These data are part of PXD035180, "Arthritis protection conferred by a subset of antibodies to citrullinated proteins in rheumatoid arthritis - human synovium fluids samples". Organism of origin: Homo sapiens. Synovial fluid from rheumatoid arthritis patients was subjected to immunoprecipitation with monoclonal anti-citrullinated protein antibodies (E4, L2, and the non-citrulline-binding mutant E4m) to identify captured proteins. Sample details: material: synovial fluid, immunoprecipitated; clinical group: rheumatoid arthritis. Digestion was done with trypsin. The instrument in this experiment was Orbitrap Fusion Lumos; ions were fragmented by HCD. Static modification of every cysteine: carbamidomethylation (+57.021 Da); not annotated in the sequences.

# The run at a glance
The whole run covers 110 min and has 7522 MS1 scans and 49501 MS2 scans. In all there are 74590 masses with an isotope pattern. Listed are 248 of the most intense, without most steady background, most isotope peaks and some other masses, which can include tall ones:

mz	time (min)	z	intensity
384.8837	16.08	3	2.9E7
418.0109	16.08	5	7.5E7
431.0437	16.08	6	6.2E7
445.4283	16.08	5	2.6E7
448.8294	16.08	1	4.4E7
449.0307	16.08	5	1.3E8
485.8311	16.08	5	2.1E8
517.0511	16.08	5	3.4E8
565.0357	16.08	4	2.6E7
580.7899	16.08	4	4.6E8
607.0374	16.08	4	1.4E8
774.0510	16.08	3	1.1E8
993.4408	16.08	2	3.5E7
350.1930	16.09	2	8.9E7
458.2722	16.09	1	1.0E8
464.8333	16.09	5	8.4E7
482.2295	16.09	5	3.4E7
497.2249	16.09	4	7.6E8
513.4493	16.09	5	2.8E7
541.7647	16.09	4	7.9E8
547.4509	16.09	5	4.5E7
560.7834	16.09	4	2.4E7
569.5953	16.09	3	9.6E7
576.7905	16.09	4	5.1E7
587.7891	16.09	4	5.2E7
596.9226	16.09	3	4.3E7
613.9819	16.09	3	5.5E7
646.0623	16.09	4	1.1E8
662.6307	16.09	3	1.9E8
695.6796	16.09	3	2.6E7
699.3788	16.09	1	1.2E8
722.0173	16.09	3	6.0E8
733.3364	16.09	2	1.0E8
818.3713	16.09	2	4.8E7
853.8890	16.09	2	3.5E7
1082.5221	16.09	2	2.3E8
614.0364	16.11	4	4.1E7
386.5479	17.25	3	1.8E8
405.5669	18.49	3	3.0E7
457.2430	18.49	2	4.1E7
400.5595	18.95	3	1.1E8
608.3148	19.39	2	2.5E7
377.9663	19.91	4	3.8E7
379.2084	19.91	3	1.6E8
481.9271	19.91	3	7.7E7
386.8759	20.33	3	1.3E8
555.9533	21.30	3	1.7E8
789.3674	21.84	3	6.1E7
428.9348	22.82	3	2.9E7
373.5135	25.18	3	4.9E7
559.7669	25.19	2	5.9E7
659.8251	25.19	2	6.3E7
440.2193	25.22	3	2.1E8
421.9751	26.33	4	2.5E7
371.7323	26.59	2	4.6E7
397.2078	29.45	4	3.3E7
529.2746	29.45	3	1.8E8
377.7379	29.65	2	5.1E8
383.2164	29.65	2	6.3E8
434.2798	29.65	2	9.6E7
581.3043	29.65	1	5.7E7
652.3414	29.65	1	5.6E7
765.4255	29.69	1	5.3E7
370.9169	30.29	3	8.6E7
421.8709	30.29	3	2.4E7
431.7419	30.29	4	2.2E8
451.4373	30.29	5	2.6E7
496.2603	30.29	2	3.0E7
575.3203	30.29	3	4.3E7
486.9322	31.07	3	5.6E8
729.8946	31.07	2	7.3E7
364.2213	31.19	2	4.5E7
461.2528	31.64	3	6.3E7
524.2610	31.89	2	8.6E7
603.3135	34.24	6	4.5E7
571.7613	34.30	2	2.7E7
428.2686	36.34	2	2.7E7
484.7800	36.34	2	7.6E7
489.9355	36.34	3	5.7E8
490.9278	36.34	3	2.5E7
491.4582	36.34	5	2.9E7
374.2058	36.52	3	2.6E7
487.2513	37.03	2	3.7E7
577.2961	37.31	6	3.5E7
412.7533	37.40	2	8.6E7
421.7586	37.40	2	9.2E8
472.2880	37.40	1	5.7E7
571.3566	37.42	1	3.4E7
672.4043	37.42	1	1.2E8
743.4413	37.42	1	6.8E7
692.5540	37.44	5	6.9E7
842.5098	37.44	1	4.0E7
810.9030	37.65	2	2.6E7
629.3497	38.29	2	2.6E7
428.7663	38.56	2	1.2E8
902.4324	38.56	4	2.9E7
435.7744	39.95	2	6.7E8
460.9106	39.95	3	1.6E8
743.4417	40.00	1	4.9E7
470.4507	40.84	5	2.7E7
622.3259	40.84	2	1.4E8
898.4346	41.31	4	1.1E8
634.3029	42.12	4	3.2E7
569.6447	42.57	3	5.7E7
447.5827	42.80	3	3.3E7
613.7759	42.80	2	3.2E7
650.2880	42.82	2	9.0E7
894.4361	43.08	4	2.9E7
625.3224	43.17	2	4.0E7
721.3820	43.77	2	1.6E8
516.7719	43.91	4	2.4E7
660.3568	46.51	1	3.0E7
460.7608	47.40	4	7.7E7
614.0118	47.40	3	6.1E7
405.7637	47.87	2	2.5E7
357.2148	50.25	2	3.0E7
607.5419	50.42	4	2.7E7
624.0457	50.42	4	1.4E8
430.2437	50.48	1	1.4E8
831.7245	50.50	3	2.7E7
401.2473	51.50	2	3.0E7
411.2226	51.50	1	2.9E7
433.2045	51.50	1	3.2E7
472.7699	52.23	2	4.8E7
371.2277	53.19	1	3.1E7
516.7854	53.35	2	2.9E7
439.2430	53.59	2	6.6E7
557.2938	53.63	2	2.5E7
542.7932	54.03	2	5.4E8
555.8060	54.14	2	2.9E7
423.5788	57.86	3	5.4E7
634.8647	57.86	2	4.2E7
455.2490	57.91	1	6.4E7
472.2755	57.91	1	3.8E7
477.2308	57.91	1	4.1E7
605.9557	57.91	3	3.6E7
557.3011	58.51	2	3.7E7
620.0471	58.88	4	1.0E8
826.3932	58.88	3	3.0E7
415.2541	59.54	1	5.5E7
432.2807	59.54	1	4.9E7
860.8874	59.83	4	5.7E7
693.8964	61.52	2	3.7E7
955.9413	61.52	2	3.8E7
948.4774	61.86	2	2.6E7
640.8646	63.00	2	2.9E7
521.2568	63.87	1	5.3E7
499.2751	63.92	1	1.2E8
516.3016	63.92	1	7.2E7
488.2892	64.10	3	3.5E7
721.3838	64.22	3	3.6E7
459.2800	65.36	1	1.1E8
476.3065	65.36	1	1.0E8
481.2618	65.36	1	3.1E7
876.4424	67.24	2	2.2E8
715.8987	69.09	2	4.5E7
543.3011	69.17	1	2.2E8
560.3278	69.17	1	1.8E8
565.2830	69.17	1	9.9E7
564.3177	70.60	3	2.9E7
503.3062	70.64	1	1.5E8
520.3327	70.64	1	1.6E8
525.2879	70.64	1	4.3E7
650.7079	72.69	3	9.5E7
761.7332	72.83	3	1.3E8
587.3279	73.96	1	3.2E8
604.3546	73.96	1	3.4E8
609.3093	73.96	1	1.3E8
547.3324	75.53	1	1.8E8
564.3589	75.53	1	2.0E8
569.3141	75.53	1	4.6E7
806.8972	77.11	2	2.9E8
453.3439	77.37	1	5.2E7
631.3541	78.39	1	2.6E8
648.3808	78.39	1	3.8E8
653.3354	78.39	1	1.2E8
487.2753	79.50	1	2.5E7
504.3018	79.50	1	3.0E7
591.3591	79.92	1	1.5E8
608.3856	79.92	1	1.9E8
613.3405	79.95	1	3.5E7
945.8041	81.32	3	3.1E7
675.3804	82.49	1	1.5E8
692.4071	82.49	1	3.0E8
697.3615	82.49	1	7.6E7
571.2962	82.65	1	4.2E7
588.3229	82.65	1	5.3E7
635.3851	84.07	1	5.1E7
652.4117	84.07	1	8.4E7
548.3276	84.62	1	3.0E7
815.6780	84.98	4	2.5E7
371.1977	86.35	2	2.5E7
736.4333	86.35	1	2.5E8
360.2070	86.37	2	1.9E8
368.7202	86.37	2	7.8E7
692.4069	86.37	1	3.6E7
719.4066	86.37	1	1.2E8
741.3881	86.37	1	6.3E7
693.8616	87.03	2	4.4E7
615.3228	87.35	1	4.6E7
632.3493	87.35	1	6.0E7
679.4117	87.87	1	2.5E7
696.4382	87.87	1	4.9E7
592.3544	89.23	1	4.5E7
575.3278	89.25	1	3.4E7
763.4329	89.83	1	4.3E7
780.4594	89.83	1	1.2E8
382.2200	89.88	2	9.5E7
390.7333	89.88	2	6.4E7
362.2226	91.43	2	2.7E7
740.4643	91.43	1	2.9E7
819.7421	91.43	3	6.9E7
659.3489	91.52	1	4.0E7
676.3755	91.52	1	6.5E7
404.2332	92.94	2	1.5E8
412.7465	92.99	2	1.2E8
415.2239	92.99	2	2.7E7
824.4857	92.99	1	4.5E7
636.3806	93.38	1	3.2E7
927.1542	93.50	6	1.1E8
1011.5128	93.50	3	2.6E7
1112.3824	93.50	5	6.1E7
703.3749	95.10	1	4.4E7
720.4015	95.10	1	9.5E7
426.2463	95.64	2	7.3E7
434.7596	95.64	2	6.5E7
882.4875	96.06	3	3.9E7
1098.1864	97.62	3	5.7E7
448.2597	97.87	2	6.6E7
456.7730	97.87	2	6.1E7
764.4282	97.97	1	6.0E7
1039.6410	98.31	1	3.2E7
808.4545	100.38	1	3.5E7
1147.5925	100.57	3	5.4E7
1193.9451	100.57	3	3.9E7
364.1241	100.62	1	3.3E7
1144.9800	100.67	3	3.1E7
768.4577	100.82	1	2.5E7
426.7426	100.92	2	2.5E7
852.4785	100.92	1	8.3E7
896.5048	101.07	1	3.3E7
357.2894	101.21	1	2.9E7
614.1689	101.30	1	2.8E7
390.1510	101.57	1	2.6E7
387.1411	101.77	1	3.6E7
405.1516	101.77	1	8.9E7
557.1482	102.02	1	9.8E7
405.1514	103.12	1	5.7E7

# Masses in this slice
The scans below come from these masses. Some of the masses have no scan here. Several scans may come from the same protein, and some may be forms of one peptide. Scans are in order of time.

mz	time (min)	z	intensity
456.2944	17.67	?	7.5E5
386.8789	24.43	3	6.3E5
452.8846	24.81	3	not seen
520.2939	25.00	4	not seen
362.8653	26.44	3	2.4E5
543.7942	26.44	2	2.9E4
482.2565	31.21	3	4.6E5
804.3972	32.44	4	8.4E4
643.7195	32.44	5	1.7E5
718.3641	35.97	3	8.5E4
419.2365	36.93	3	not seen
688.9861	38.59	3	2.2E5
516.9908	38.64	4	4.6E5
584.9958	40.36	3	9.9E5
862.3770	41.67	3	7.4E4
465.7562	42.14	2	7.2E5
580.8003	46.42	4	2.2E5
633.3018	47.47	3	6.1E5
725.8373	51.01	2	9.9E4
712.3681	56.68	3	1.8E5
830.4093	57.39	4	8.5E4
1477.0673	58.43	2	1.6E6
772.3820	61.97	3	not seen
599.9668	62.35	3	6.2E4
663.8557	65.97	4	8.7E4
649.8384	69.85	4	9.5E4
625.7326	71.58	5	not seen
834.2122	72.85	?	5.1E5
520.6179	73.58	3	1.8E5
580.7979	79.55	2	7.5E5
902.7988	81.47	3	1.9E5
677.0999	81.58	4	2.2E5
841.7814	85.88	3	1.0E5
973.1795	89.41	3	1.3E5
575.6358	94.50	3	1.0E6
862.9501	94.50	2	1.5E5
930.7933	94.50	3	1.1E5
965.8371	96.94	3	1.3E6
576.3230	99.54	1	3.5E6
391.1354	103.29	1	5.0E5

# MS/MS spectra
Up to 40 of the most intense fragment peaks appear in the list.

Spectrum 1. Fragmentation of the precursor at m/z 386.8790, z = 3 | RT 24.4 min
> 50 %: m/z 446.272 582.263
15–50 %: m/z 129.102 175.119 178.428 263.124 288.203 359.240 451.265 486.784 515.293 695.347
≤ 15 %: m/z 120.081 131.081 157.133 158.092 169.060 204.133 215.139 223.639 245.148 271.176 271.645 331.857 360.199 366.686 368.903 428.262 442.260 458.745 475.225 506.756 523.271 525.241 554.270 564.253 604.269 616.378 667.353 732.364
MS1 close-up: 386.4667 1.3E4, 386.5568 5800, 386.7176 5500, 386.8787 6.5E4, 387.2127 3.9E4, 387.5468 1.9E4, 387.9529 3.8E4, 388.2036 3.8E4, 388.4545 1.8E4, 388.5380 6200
Annotated peaks:
y1-NH3: 158.092
b2-H2O: 169.060
y1: 175.119
y4++: 223.639
b5-H2O++: 263.124
y2-NH3: 271.176
y2: 288.203
y3: 359.240
y4-H2O: 428.262
y8-H2O++: 442.260
y4: 446.272
y8++: 451.265
y9++: 486.784
y10++: 515.293
b5-H2O: 525.241
b6-H2O: 582.263
y6: 616.378
b7-H2O: 695.347
Rank 1: EGAERGLSAIR - firm

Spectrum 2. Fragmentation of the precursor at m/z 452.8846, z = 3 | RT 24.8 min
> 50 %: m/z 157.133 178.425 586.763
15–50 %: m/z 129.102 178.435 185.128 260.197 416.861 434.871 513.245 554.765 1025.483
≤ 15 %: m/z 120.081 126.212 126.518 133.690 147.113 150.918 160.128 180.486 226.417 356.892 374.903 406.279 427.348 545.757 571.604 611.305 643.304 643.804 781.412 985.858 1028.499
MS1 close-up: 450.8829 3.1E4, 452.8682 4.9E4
Annotated peaks:
y1-H2O: 129.102
y1: 147.113
a2: 157.133
b2: 185.128
y2: 260.197
y8++: 513.245
y9-CH4SO++: 554.765
y9++: 586.763
y10-CH4SO++: 611.305
y10++: 643.304
y10++ isotope: 643.804
y6: 781.412
y8: 1025.483
Rank 1: ALM(+15.99)DETM(+31.99)KELK - good

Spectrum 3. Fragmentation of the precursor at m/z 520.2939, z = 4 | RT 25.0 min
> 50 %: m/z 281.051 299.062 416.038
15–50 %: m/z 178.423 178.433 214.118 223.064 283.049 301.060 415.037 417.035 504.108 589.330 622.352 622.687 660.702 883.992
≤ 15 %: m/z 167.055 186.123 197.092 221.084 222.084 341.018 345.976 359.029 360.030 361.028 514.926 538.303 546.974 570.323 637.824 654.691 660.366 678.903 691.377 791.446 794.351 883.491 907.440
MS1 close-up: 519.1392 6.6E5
Annotated peaks:
a2: 186.123
b2-NH3: 197.092
b2: 214.118
y17+++: 570.323
y18+++: 589.330
y19+++: 622.352
y19+++ isotope: 622.687
y20+++: 660.366
y20+++ isotope: 660.702
y13++: 678.903
y7: 691.377
y18++: 883.491
y18++ isotope: 883.992
Rank 1: VNVGAGSHPNKVKVYGPGVAK - good

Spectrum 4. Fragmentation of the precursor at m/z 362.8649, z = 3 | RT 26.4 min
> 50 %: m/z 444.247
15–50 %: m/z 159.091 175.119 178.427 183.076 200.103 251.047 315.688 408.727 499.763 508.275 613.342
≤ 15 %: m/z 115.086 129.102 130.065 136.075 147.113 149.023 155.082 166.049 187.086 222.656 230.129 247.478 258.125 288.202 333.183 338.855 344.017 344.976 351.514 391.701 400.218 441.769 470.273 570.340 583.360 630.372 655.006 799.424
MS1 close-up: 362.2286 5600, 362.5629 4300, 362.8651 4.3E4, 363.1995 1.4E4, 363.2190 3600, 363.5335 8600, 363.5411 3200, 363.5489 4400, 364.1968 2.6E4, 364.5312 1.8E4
Annotated peaks:
W immonium: 159.091
y1: 175.119
b2-NH3: 183.076
b2: 200.103
y3++: 222.656
internal AW-CO: 230.129
internal AW: 258.125
y2: 288.202
y5++: 315.688
y6-NH3++: 400.218
y6++: 408.727
y7++: 444.247
y8-NH3++: 499.763
y8++: 508.275
y5-NH3: 613.342
y5: 630.372
y6-NH3: 799.424
Rank 1: AQAWGERLR - firm

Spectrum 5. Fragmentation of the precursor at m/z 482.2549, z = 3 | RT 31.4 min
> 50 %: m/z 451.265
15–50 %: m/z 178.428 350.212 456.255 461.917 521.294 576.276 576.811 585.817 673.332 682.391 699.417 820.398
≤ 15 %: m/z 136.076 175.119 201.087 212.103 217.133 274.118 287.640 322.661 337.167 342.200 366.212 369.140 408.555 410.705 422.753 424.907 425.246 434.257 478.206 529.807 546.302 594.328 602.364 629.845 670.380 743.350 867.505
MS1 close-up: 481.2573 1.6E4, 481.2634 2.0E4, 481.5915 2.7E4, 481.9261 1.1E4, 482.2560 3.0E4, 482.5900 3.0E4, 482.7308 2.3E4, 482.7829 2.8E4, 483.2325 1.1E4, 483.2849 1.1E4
Relative to scan 1, this peptide measures about 286.13 Da heavier. The peaks in common include scan 1's y1. Shifted by that mass, divided by the ion's charge: that scan's y8++ to 594.328 (y10++ here), y9++ to 629.845 (y11++ here).
Annotated peaks:
y1: 175.119
y6++: 366.212
b4-H2O: 369.140
y7++: 422.753
y8++: 451.265
y9-NH3++: 521.294
y9++: 529.807
y10-NH3++: 585.817
y10++: 594.328
y11++: 629.845
Rank 1: EGAER(+0.98)GLSAIRER - good

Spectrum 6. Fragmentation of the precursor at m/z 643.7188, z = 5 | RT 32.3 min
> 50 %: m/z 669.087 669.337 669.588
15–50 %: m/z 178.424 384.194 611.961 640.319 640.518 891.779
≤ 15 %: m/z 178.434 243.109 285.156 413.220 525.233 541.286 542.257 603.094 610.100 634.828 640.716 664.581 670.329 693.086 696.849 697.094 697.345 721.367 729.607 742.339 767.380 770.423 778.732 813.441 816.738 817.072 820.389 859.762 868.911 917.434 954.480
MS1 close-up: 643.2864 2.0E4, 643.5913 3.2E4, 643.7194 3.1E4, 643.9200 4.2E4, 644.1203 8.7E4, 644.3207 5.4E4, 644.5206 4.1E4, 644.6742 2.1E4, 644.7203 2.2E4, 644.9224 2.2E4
Annotated peaks:
internal GGQ: 243.109
b3: 285.156
y6++: 384.194
b4: 413.220
b5-NH3: 525.233
y4: 541.286
b5: 542.257
y16+++: 611.961
precursor-NH3^5: 640.319
precursor-NH3^5 isotope: 640.518
precursor-NH3^5 2nd isotope: 640.716
y5: 670.329
y19+++: 721.367
y12++: 742.339
y6: 767.380
y21+++: 778.732
b24+++: 816.738
b24+++ isotope: 817.072
y14++: 820.389
y15++: 868.911
y25+++: 891.779
y16++: 917.434
Rank 1: LGNQEPGGQTALKSPPGVCSRDPTPEQTHR - good

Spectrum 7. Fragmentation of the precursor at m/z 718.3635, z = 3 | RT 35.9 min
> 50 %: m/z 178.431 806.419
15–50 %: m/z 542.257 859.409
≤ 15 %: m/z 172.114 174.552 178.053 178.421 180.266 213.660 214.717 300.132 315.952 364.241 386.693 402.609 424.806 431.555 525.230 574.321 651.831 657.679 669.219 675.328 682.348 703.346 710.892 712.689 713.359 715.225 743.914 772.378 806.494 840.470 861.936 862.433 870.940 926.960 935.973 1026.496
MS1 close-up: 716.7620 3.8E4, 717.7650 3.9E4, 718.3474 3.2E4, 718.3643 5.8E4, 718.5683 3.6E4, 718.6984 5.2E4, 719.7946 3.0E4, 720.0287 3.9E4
Annotated peaks:
internal GNQ: 300.132
y7++: 386.693
b5-NH3: 525.230
b5: 542.257
y6: 675.328
b14-H2O++: 682.348
precursor-NH3+++: 712.689
y7: 772.378
y16++: 806.419
y8: 859.409
y17-H2O++: 861.936
y17-NH3++: 862.433
y17++: 870.940
Rank 1: LGNQEPGGQTALKSPPGVCSR - good

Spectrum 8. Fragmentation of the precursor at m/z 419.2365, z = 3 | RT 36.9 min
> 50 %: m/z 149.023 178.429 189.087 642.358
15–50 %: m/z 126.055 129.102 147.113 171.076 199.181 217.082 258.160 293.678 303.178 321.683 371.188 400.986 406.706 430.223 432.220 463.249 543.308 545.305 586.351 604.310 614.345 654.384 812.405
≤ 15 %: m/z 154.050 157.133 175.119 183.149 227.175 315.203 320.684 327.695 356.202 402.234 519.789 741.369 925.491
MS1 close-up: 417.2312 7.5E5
Annotated peaks:
y1: 175.119
y3: 303.178
y6++: 321.683
b6++: 356.202
b3: 430.223
y4: 432.220
b4: 543.308
y5: 545.305
a5: 586.351
b5: 614.345
y6: 642.358
Rank 1: LRCLAPLEGAR - firm

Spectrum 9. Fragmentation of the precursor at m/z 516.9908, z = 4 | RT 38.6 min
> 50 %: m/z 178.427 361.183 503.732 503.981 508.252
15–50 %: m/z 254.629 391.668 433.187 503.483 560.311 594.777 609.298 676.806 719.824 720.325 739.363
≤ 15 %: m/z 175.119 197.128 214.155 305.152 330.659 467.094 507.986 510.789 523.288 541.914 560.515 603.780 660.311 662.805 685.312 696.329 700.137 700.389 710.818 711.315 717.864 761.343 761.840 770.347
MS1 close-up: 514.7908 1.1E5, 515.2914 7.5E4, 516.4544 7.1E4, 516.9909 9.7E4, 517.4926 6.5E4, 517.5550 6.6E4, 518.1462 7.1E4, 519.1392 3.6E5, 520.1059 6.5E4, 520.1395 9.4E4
Annotated peaks:
y1: 175.119
a2: 214.155
y4++: 254.629
y5++: 305.152
y3: 361.183
y4: 508.252
b10-H2O++: 594.777
b10++: 603.780
y5: 609.298
b11++: 685.312
y6: 696.329
b12-H2O++: 719.824
b12-H2O++ isotope: 720.325
b13-H2O++: 770.347
Rank 1: QLNYKHYDGSYSTFGER - good

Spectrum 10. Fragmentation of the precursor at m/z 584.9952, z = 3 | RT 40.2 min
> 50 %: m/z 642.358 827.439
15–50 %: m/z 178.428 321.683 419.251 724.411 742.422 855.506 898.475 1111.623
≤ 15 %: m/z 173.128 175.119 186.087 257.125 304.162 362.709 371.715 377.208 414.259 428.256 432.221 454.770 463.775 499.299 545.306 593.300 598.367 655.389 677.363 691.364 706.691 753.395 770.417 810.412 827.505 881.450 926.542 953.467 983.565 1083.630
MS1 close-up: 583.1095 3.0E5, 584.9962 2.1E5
Annotated peaks:
y1: 175.119
internal GQ: 186.087
internal AGQ: 257.125
y2: 304.162
y5++: 321.683
b8-H2O++: 362.709
b8++: 371.715
b9-H2O++: 419.251
b9++: 428.256
y3: 432.221
b10-H2O++: 454.770
b10++: 463.775
b5: 499.299
y4: 545.306
b6: 598.367
y5: 642.358
b7: 655.389
b8-H2O: 724.411
b8: 742.422
y6-NH3: 753.395
y6: 770.417
y7-NH3: 810.412
y7: 827.439
a9: 827.505
b9: 855.506
y8-NH3: 881.450
y8: 898.475
b10: 926.542
b11: 983.565
a12: 1083.630
b12: 1111.623
Rank 1: VRAATVGSLAGQPLQER - firm

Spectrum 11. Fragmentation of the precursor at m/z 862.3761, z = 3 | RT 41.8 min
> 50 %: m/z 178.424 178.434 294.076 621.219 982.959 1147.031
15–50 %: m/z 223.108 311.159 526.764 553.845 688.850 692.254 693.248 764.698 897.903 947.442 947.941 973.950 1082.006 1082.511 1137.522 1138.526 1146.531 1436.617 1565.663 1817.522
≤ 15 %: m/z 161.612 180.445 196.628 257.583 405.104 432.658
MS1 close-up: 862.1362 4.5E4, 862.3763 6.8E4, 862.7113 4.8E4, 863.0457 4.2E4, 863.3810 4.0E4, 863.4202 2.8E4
Annotated peaks:
a2: 223.108
y2: 294.076
y3-H2O: 405.104
y5: 621.219
y6: 692.254
b16++: 897.903
b17++: 947.442
b17++ isotope: 947.941
b18-H2O++: 973.950
b18++: 982.959
b20++: 1082.006
b20++ isotope: 1082.511
b21-H2O++: 1137.522
b21++: 1146.531
b21++ isotope: 1147.031
b13: 1436.617
b14: 1565.663
Rank 1: SYSCQVTHEGSTVEKTVAPTECS(+27.99) - tentative

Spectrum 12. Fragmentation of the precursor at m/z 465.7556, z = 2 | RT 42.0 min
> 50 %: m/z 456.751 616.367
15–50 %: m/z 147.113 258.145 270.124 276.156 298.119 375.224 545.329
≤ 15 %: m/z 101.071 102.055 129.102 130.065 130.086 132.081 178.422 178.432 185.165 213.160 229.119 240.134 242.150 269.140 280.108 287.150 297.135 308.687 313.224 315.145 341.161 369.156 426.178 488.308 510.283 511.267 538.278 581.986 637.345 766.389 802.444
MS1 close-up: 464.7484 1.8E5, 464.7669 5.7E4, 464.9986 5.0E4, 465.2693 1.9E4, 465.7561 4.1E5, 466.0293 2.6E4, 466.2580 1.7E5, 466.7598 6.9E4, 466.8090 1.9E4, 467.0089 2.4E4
Annotated peaks:
a1: 101.071
E immonium: 102.055
y1-H2O: 129.102
y1-NH3: 130.086
y1: 147.113
internal LV-CO: 185.165
internal LV: 213.160
internal VE: 229.119
internal AGL: 242.150
y2-H2O: 258.145
y2: 276.156
a2: 287.150
b2-H2O: 297.135
b2-NH3: 298.119
y6++: 308.687
b2: 315.145
b3-NH3: 369.156
y3: 375.224
b4-NH3: 426.178
precursor-H2O++: 456.751
y4: 488.308
b5-H2O: 538.278
y5: 545.329
y6: 616.367
b6-H2O: 637.345
b7-H2O: 766.389
y7: 802.444
Rank 1: QWAGLVEK - firm

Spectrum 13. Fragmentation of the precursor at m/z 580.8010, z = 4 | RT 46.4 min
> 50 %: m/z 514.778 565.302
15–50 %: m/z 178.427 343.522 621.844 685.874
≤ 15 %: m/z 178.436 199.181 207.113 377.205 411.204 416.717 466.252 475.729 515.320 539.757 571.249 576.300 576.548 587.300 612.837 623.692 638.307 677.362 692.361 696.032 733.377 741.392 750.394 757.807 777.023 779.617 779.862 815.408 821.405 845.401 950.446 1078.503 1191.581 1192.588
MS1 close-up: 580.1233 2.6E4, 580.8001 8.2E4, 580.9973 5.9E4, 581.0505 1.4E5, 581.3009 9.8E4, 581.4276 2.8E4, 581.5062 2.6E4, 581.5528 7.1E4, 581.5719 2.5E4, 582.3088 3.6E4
Annotated peaks:
a2: 207.113
y9+++: 343.522
y10+++: 377.205
b7++: 411.204
y7++: 416.717
y8++: 466.252
b8++: 475.729
y9++: 514.778
b9++: 539.757
y10++: 565.302
precursor-H2O++++: 576.300
precursor-NH3++++: 576.548
y11-H2O++: 612.837
y11++: 621.844
b11-NH3++: 638.307
y12-NH3++: 677.362
y12++: 685.874
b6: 692.361
y18+++: 696.032
y13-H2O++: 741.392
y13++: 750.394
y7-NH3: 815.408
b7: 821.405
b8: 950.446
b9: 1078.503
b10: 1191.581
b10 isotope: 1192.588
Rank 1: AYKSELEEQLTPVAEETRAR - good

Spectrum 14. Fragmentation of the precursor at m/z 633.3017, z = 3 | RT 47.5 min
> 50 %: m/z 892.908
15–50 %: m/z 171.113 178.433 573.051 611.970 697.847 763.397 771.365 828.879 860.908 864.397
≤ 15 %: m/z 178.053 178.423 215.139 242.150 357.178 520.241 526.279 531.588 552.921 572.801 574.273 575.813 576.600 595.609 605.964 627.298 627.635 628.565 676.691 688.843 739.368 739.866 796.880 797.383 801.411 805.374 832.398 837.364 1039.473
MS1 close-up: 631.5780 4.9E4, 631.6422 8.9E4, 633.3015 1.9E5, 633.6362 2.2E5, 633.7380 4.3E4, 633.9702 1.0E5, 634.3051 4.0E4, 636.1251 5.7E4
Annotated peaks:
b2: 171.113
b3: 242.150
b4: 357.178
y8++: 526.279
y13+++: 552.921
y9++: 575.813
y14+++: 576.600
y15+++: 595.609
precursor-CH4SO+++: 611.970
precursor-H2O+++: 627.298
precursor-H2O+++ isotope: 627.635
y11-H2O++: 688.843
y11++: 697.847
y12-CH4SO++: 739.368
y12-CH4SO++ isotope: 739.866
y12++: 771.365
y13-CH4SO++: 796.880
y13-CH4SO++ isotope: 797.383
y13++: 828.879
y14-CH4SO++: 832.398
y15-CH4SO++: 860.908
y14++: 864.397
y15++: 892.908
Rank 1: LGADM(+15.99)EDVCGRLVQYR - good

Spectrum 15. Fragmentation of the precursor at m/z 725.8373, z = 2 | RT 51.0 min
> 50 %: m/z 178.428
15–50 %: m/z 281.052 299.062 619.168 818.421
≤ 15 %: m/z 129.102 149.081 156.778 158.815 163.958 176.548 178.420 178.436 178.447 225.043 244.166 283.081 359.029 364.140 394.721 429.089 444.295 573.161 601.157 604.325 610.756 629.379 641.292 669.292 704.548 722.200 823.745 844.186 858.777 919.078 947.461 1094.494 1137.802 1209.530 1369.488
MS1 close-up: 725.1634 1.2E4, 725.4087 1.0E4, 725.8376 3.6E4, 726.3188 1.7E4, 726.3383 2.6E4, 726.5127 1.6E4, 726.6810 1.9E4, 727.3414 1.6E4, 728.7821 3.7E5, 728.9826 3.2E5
Annotated peaks:
y4: 444.295
y5: 604.325
b11++: 610.756
y12++: 669.292
y7: 818.421
y8: 947.461
y9: 1094.494
y10: 1209.530
Rank 1: LGADM(+15.99)EDVCGRLV - firm

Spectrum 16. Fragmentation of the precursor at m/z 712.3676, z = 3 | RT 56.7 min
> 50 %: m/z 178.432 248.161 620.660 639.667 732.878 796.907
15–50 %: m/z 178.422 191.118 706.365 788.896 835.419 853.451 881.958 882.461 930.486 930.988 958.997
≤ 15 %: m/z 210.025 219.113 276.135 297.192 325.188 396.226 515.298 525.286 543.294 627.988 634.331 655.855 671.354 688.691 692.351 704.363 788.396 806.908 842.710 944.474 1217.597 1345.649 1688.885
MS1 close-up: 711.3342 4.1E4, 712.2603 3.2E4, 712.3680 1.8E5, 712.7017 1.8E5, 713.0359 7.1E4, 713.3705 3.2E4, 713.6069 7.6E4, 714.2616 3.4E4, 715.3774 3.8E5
Annotated peaks:
a2: 191.118
b2: 219.113
y2: 248.161
b3: 276.135
internal GPGL: 325.188
internal PGLQ: 396.226
a6: 515.298
b6-H2O: 525.286
b6: 543.294
y19+++: 620.660
y20+++: 639.667
b7: 671.354
y21+++: 688.691
y14++: 704.363
b16++: 706.365
y15++: 732.878
y16-NH3++: 788.396
y16++: 796.907
y17++: 853.451
y18++: 881.958
y18++ isotope: 882.461
y19++: 930.486
y19++ isotope: 930.988
b20++: 944.474
y20++: 958.997
Rank 1: AFGPGLQGGSAGSPARFTIDTK - good

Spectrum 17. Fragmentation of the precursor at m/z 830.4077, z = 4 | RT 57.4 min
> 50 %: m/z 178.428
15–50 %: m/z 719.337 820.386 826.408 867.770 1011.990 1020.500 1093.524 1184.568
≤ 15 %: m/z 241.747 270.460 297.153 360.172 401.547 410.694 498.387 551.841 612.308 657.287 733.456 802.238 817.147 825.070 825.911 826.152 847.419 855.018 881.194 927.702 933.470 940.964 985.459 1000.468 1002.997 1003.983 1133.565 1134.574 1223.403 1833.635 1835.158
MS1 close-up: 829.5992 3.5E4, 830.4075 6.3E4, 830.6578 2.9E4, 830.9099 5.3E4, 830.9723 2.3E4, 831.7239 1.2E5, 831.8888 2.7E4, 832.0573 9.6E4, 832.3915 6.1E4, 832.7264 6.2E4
Annotated peaks:
y5++: 360.172
y6++: 410.694
y5: 719.337
y6: 820.386
precursor-H2O++++: 825.911
precursor-NH3++++: 826.152
precursor-NH3++++ isotope: 826.408
y7: 933.470
b20++: 1011.990
y8: 1020.500
b21++: 1093.524
b23-H2O++: 1184.568
Rank 1: AGVETTTPSKQSNNKYAASSYLSLTPEQW(+31.99)K - speculative

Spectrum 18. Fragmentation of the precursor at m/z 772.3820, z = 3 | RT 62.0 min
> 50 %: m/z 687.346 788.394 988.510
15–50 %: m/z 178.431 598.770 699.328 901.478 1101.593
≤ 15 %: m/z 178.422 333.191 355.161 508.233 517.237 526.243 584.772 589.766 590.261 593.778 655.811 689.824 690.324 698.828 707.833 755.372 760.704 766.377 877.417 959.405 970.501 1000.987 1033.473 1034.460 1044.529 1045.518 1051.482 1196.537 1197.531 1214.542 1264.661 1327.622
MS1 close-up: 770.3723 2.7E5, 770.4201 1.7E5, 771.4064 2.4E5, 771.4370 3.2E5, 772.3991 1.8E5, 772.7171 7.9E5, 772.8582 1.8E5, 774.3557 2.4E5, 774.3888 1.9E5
Annotated peaks:
y2: 333.191
internal PEQ: 355.161
b10-H2O++: 517.237
b10++: 526.243
b11-H2O++: 598.770
y5: 687.346
b13-H2O++: 698.828
b13-H2O++ isotope: 699.328
b13++: 707.833
precursor-H2O+++: 766.377
y6: 788.394
b8: 877.417
y7: 901.478
y8-H2O: 970.501
y8: 988.510
b10-H2O: 1033.473
b10-NH3: 1034.460
b10: 1051.482
y9: 1101.593
b11-H2O: 1196.537
b11: 1214.542
y10: 1264.661
b12: 1327.622
Rank 1: QSNNKYAASSYLSLTPEQWK - good

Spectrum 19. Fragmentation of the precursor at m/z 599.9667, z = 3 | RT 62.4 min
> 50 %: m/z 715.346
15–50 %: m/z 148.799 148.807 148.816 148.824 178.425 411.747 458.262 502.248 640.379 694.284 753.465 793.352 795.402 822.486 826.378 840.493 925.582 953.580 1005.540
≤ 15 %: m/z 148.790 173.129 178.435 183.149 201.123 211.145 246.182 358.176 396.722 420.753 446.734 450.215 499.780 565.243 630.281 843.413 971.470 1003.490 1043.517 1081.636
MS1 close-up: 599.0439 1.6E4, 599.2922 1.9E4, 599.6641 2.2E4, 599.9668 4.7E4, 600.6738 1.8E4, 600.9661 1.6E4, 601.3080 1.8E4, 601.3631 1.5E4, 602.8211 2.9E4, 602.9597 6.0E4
Annotated peaks:
b7++: 446.734
y3: 450.215
y8++: 502.248
y4: 565.243
y5-CH4SO: 630.281
y5: 694.284
y6: 793.352
b6: 795.402
y8: 1003.490
b8: 1005.540
Rank 1: LKSW(+3.99)FEPLVEDM(+15.99)QR - speculative

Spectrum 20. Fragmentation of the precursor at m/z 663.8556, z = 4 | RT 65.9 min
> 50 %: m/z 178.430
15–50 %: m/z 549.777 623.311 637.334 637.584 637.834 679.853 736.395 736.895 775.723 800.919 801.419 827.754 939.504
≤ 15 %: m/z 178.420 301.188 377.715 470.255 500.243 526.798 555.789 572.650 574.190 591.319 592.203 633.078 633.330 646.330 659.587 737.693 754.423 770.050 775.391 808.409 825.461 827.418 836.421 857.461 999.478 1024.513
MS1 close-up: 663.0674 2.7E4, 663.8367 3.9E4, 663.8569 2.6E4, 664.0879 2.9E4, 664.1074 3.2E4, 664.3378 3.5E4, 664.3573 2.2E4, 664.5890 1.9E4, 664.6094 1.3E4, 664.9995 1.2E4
Annotated peaks:
b8++: 377.715
b10++: 470.255
y9++: 500.243
b11++: 526.798
y10++: 549.777
b12++: 591.319
y11++: 623.311
y12++: 679.853
y13++: 736.395
y13++ isotope: 736.895
b8: 754.423
y14++: 800.919
y14++ isotope: 801.419
b9: 825.461
y15++: 857.461
b10: 939.504
y9: 999.478
Rank 1: TVRTPGAAANLELIFVGPQHAGNYR - good

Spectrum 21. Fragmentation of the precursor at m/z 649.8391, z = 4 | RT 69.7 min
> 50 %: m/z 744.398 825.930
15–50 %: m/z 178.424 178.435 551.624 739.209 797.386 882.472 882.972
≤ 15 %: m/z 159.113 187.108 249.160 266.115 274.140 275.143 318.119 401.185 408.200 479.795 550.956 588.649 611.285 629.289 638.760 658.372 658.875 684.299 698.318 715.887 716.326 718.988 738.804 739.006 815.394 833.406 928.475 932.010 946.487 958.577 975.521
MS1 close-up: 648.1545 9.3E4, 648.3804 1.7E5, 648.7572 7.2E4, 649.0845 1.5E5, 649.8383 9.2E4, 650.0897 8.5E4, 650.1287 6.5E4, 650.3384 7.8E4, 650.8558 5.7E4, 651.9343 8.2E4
Annotated peaks:
internal SV-CO: 159.113
internal SV: 187.108
b3-H2O: 266.115
y8++: 479.795
y14+++: 550.956
y15+++: 588.649
b6-H2O: 629.289
y11++: 658.372
y11++ isotope: 658.875
y12++: 715.887
b7-H2O: 716.326
y13++: 744.398
b8-H2O: 815.394
y14++: 825.930
b8: 833.406
y15++: 882.472
y15++ isotope: 882.972
b9-H2O: 928.475
y16++: 932.010
b9: 946.487
y8: 958.577
y17++: 975.521
Rank 1: EGPYSISVLYGDEEVPRSPFKVK - good

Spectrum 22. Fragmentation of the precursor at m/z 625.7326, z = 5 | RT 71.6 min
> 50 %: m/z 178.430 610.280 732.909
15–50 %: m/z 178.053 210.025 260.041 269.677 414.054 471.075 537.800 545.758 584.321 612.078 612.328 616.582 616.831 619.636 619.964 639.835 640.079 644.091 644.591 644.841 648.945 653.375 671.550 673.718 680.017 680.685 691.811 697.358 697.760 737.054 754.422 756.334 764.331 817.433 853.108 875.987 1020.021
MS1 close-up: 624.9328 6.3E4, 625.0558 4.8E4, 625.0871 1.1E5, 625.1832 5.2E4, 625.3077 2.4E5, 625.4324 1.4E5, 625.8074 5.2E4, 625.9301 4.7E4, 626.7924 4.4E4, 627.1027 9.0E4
Annotated peaks:
y17+++: 680.017
y12++: 732.909
b8: 817.433
Rank 1: ATAGFRNVVVACENGLPVHLDQSIFRRP via the M+1 peak - tentative

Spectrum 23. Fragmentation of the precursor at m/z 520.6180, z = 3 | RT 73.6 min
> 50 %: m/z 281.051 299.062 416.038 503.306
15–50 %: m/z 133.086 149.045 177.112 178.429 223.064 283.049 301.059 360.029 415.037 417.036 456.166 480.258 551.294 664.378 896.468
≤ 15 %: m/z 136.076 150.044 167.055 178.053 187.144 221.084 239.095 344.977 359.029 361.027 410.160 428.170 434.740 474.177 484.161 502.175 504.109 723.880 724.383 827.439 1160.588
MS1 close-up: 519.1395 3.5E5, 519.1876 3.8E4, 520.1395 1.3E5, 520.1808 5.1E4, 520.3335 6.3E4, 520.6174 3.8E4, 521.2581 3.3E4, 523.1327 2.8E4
Annotated peaks:
Y immonium: 136.076
a2: 187.144
y4: 480.258
y5: 551.294
y6: 664.378
y12++: 723.880
y12++ isotope: 724.383
y7: 827.439
b7: 896.468
y9: 1160.588
Rank 1: ITGKWFYIASAFR - firm

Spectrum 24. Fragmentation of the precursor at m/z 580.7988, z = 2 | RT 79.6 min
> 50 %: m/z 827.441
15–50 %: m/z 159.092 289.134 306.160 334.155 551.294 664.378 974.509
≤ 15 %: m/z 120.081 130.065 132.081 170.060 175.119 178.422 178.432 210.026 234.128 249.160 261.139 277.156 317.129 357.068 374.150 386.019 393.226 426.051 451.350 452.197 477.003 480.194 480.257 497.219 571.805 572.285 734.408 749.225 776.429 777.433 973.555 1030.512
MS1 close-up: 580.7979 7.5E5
Against scan 23, this peptide measures about 399.25 Da lighter. The peaks in common include scan 23's y4, y5, y6 and y7. Shifted by that mass: scan 23's b7 to 497.219 (b3 here).
Annotated peaks:
F immonium: 120.081
W immonium: 159.092
y1: 175.119
internal YI-CO: 249.160
internal YI: 277.156
a2: 306.160
b2: 334.155
y3: 393.226
y4: 480.257
b3: 497.219
y5: 551.294
precursor-NH3++: 572.285
y6: 664.378
y7: 827.441
y8: 974.509
Rank 1: WFYIASAFR - firm

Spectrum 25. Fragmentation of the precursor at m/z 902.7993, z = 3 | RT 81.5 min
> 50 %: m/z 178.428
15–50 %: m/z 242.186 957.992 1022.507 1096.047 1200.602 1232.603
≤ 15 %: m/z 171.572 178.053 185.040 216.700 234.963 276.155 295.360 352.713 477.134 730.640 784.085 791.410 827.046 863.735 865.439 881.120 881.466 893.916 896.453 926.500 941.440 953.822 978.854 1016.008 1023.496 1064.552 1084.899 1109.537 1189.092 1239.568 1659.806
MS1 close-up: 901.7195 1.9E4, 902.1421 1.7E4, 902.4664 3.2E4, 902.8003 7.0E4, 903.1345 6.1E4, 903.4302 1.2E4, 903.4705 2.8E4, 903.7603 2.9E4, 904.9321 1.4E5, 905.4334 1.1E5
Annotated peaks:
b2: 242.186
y2: 276.155
b6: 791.410
precursor-H2O+++: 896.453
y16++: 957.992
y17++: 1022.507
y18++: 1096.047
b18++: 1109.537
y19++: 1189.092
y20-CH4SO++: 1200.602
y20++: 1232.603
Rank 1: LKSWFEPLVEDM(+15.99)QRQWAGLVEK via the M+1 peak - fair; alternatively LKSWFEPLVEDMQRQW(+15.99)AGLVEK via the M+1 peak - speculative

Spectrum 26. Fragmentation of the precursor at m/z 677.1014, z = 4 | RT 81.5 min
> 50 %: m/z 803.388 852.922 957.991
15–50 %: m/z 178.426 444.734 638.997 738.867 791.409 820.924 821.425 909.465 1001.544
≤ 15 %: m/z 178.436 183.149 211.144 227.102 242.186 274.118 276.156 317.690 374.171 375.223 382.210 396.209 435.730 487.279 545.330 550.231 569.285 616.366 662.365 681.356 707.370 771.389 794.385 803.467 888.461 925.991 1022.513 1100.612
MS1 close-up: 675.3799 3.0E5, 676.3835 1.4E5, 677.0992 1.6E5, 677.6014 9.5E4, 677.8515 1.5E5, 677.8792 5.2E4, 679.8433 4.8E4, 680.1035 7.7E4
Against scan 12, the neutral mass is about 1774.88 Da heavier. Recurring here: scan 12's y2, y3, y5 and y6.
Annotated peaks:
internal PL-CO: 183.149
internal PL: 211.144
internal EP: 227.102
b2: 242.186
internal SW: 274.118
y2: 276.156
internal FEP: 374.171
y3: 375.223
b6++: 396.209
b7-H2O++: 435.730
b7++: 444.734
y5: 545.330
internal SWFE: 550.231
y6: 616.366
y16+++: 638.997
b5: 662.365
y11++: 681.356
y12++: 738.867
y13-CH4SO++: 771.389
b6: 791.409
y13-H2O++: 794.385
y13++: 803.388
y14-CH4SO++: 820.924
y14-CH4SO++ isotope: 821.425
y14++: 852.922
b7: 888.461
y15++: 909.465
y16-CH4SO++: 925.991
y16++: 957.991
b8: 1001.544
y17++: 1022.513
b9: 1100.612
Rank 1: LKSWFEPLVEDM(+15.99)QRQWAGLVEK - firm

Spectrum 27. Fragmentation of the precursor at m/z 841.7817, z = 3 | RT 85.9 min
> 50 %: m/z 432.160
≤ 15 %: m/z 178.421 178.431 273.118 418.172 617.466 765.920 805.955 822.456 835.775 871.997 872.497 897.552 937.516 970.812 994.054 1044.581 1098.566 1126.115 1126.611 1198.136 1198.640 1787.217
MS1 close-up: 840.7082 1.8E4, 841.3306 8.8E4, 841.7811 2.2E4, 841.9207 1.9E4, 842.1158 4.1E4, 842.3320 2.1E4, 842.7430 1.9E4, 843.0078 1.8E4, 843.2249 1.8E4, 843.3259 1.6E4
Annotated peaks:
b4: 273.118
b5-H2O: 418.172
y14++: 765.920
y15++: 822.456
precursor-H2O+++: 835.775
y16++: 871.997
y16++ isotope: 872.497
y8: 897.552
y17++: 937.516
y18++: 994.054
y19++: 1044.581
y20++: 1126.115
y20++ isotope: 1126.611
y22++: 1198.136
y22++ isotope: 1198.640
Rank 1: GAGSYTIMVLFADQATPTSPIRVK - good

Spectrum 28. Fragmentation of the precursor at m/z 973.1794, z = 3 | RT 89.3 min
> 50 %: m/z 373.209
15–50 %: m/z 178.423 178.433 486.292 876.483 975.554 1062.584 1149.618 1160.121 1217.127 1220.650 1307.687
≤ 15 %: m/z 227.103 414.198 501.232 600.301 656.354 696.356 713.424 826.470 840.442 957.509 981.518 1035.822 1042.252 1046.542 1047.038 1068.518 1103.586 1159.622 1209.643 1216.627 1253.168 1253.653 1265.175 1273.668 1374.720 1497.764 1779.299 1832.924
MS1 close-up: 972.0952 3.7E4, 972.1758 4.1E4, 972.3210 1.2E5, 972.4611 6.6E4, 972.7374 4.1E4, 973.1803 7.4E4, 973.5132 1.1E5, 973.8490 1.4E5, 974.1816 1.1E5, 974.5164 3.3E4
Annotated peaks:
internal PE: 227.103
y3: 373.209
b4: 414.198
y4: 486.292
b5: 501.232
b6: 600.301
b7-NH3: 696.356
y6: 713.424
b8: 826.470
b16-H2O++: 840.442
y7: 876.483
b9: 957.509
y8: 975.554
y19++: 1046.542
y19++ isotope: 1047.038
y9: 1062.584
y10: 1149.618
y21++: 1159.622
y21++ isotope: 1160.121
b23++: 1216.627
b23++ isotope: 1217.127
y11: 1220.650
y12: 1307.687
b14: 1497.764
y17: 1832.924
Rank 1: AVDQSVLLMKPDAELSASSVYNLLPEK - firm

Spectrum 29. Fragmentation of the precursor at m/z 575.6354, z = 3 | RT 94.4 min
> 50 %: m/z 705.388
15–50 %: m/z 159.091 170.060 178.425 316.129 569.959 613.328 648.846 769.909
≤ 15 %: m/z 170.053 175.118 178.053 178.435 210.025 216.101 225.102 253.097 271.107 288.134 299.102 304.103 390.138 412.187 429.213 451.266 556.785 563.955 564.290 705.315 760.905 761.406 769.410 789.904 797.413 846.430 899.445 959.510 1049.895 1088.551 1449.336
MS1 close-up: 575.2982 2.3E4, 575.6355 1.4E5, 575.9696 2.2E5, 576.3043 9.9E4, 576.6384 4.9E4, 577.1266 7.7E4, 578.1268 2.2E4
Annotated peaks:
W immonium: 159.091
y1: 175.118
a2: 288.134
b2: 316.129
b3: 429.213
y3: 451.266
y8++: 556.785
precursor-NH3+++: 569.959
y10++: 648.846
y11++: 705.388
y12-H2O++: 760.905
y12-H2O++ isotope: 761.406
y12++: 769.909
y6: 899.445
Rank 1: WELALGRFWDYLR - firm

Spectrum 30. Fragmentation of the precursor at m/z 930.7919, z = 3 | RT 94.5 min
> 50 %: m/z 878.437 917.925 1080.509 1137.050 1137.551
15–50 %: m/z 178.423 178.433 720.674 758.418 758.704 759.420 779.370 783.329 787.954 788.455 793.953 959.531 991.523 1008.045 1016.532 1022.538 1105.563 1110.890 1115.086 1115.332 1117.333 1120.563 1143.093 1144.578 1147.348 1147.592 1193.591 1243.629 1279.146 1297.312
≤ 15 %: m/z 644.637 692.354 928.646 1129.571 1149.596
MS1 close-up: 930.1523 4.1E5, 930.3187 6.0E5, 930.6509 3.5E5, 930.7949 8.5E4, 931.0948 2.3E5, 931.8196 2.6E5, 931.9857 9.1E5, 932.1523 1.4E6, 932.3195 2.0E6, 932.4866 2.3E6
Annotated peaks:
b5: 692.354
b15++: 917.925
b18++: 1080.509
b19++: 1137.050
b19++ isotope: 1137.551
b20++: 1193.591
Rank 1: YRSWVPHTFESELSDPVELLVAES - tentative

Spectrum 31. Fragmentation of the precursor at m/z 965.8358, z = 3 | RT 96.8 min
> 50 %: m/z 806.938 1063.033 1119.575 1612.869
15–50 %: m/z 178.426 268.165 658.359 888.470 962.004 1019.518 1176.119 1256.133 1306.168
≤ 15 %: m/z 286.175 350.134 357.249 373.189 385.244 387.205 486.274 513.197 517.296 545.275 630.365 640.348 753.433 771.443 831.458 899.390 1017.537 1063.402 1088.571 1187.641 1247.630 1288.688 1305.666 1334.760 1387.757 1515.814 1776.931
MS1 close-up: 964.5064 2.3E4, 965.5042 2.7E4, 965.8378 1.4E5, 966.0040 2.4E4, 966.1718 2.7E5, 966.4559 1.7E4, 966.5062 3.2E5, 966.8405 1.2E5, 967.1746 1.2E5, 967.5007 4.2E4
Annotated peaks:
b3-H2O: 268.165
b3: 286.175
internal SDF: 350.134
a4: 357.249
internal LVC: 373.189
b4: 385.244
internal CLI: 387.205
internal LVCL: 486.274
internal SDFY: 513.197
y5: 517.296
b5: 545.275
a6: 630.365
b6-H2O: 640.348
b6: 658.359
b7-H2O: 753.433
b7: 771.443
y16++: 806.938
y8: 831.458
y17++: 888.470
y18++: 962.004
y9: 1017.537
y19++: 1019.518
y20++: 1063.033
y10: 1088.571
y21++: 1119.575
y22++: 1176.119
y11: 1187.641
y23-NH3++: 1247.630
y23++: 1256.133
y12: 1288.688
y24++: 1305.666
y24++ isotope: 1306.168
y13: 1387.757
y15: 1515.814
y16: 1612.869
Rank 1: ATLVCLISDFYPGAVTVAWKADSSPVK - firm

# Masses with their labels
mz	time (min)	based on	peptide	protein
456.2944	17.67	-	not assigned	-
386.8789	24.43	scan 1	EGAERGLSAIR	APOE
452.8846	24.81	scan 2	ALM(+15.99)DETM(+31.99)KELK	APOE
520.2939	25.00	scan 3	VNVGAGSHPNKVKVYGPGVAK	FLNA
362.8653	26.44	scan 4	AQAWGERLR	APOE
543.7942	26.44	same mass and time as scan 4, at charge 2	AQAWGERLR	APOE
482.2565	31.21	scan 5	EGAER(+0.98)GLSAIRER	APOE
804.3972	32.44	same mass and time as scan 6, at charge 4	LGNQEPGGQTALKSPPGVCSRDPTPEQTHR	SERPINF2
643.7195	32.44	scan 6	LGNQEPGGQTALKSPPGVCSRDPTPEQTHR	SERPINF2
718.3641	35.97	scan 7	LGNQEPGGQTALKSPPGVCSR	SERPINF2
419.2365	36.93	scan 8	LRCLAPLEGAR	A1BG
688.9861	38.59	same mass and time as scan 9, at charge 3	QLNYKHYDGSYSTFGER	A2M
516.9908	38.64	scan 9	QLNYKHYDGSYSTFGER	A2M
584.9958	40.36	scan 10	VRAATVGSLAGQPLQER	APOE
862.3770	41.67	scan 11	SYSCQVTHEGSTVEKTVAPTECS(+27.99) (only a guess)	IGLC2 (or a close relative), if the peptide is right
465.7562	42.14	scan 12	QWAGLVEK	APOE
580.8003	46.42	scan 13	AYKSELEEQLTPVAEETRAR	APOE
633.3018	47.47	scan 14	LGADM(+15.99)EDVCGRLVQYR	APOE
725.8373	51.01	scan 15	LGADM(+15.99)EDVCGRLV	APOE
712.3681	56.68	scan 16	AFGPGLQGGSAGSPARFTIDTK	FLNA
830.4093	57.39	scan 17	AGVETTTPSKQSNNKYAASSYLSLTPEQW(+31.99)K (only a guess)	IGLC2 (or a close relative), if the peptide is right
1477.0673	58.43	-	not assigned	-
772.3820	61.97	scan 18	QSNNKYAASSYLSLTPEQWK	IGLC2 (or a close relative)
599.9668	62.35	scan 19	LKSW(+3.99)FEPLVEDM(+15.99)QR (only a guess)	APOE, if the peptide is right
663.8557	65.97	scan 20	TVRTPGAAANLELIFVGPQHAGNYR	A1BG
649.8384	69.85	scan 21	EGPYSISVLYGDEEVPRSPFKVK	FLNA
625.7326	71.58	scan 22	ATAGFRNVVVACENGLPVHLDQSIFRRP via the M+1 peak (uncertain)	ANG, if the peptide is right
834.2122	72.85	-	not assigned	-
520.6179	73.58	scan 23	ITGKWFYIASAFR	ORM2 (or a close relative)
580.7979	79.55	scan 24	WFYIASAFR	ORM2 (or a close relative)
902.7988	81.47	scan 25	LKSWFEPLVEDM(+15.99)QRQWAGLVEK via the M+1 peak (site uncertain)	APOE
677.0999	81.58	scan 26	LKSWFEPLVEDM(+15.99)QRQWAGLVEK	APOE
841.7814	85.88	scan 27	GAGSYTIMVLFADQATPTSPIRVK	FLNA
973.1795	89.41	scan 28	AVDQSVLLMKPDAELSASSVYNLLPEK	A2M
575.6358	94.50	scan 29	WELALGRFWDYLR	APOE
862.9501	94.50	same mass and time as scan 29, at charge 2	WELALGRFWDYLR	APOE
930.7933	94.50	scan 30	YRSWVPHTFESELSDPVELLVAES (uncertain)	A1BG, if the peptide is right
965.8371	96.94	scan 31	ATLVCLISDFYPGAVTVAWKADSSPVK	IGLC2 (or a close relative)
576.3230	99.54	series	likely a PEG-type polymer or detergent, in a series 44.026 Da apart in neutral mass	-
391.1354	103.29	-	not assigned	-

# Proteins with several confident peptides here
- Scans 1, 2, 4, 5, 10, 12, 13, 14, 15, 25, 26 and 29: 11 peptides of Apolipoprotein E (APOE, P02649). These scans cover residues 44-56, 80-110, 122-137, 186-198, 208-233 and 279-300 of its 317 residues. Scan 19 may belong here too.
- Scans 3, 16, 21 and 27: 4 peptides of Filamin-A (FLNA, P21333). These scans cover residues 761-781, 842-865, 1072-1093 and 1516-1538 of its 2647 residues.
- Scans 6 and 7: 2 peptides of Alpha-2-antiplasmin (SERPINF2, P08697). These scans cover residues 52-81 of its 491 residues.
- Scans 8 and 20: 2 peptides of Alpha-1B-glycoprotein (A1BG, P04217). These scans cover residues 323-333 and 445-469 of its 495 residues. Scan 30 may belong here too.
- Scans 9 and 28: 2 peptides of Alpha-2-macroglobulin (A2M, P01023). These scans cover residues 599-625 and 1015-1031 of its 1474 residues.
- Scans 18 and 31: 2 peptides of Immunoglobulin lambda constant 2 (IGLC2, P0DOY2). These scans cover residues 24-50 and 61-80 of its 106 residues. Each could also come from a close relative. Scans 11 and 17 may belong here too.
- Scans 23 and 24: 2 peptides of Alpha-1-acid glycoprotein 2 (ORM2, P19652). These scans cover residues 39-51 of its 201 residues. Each could also come from a close relative.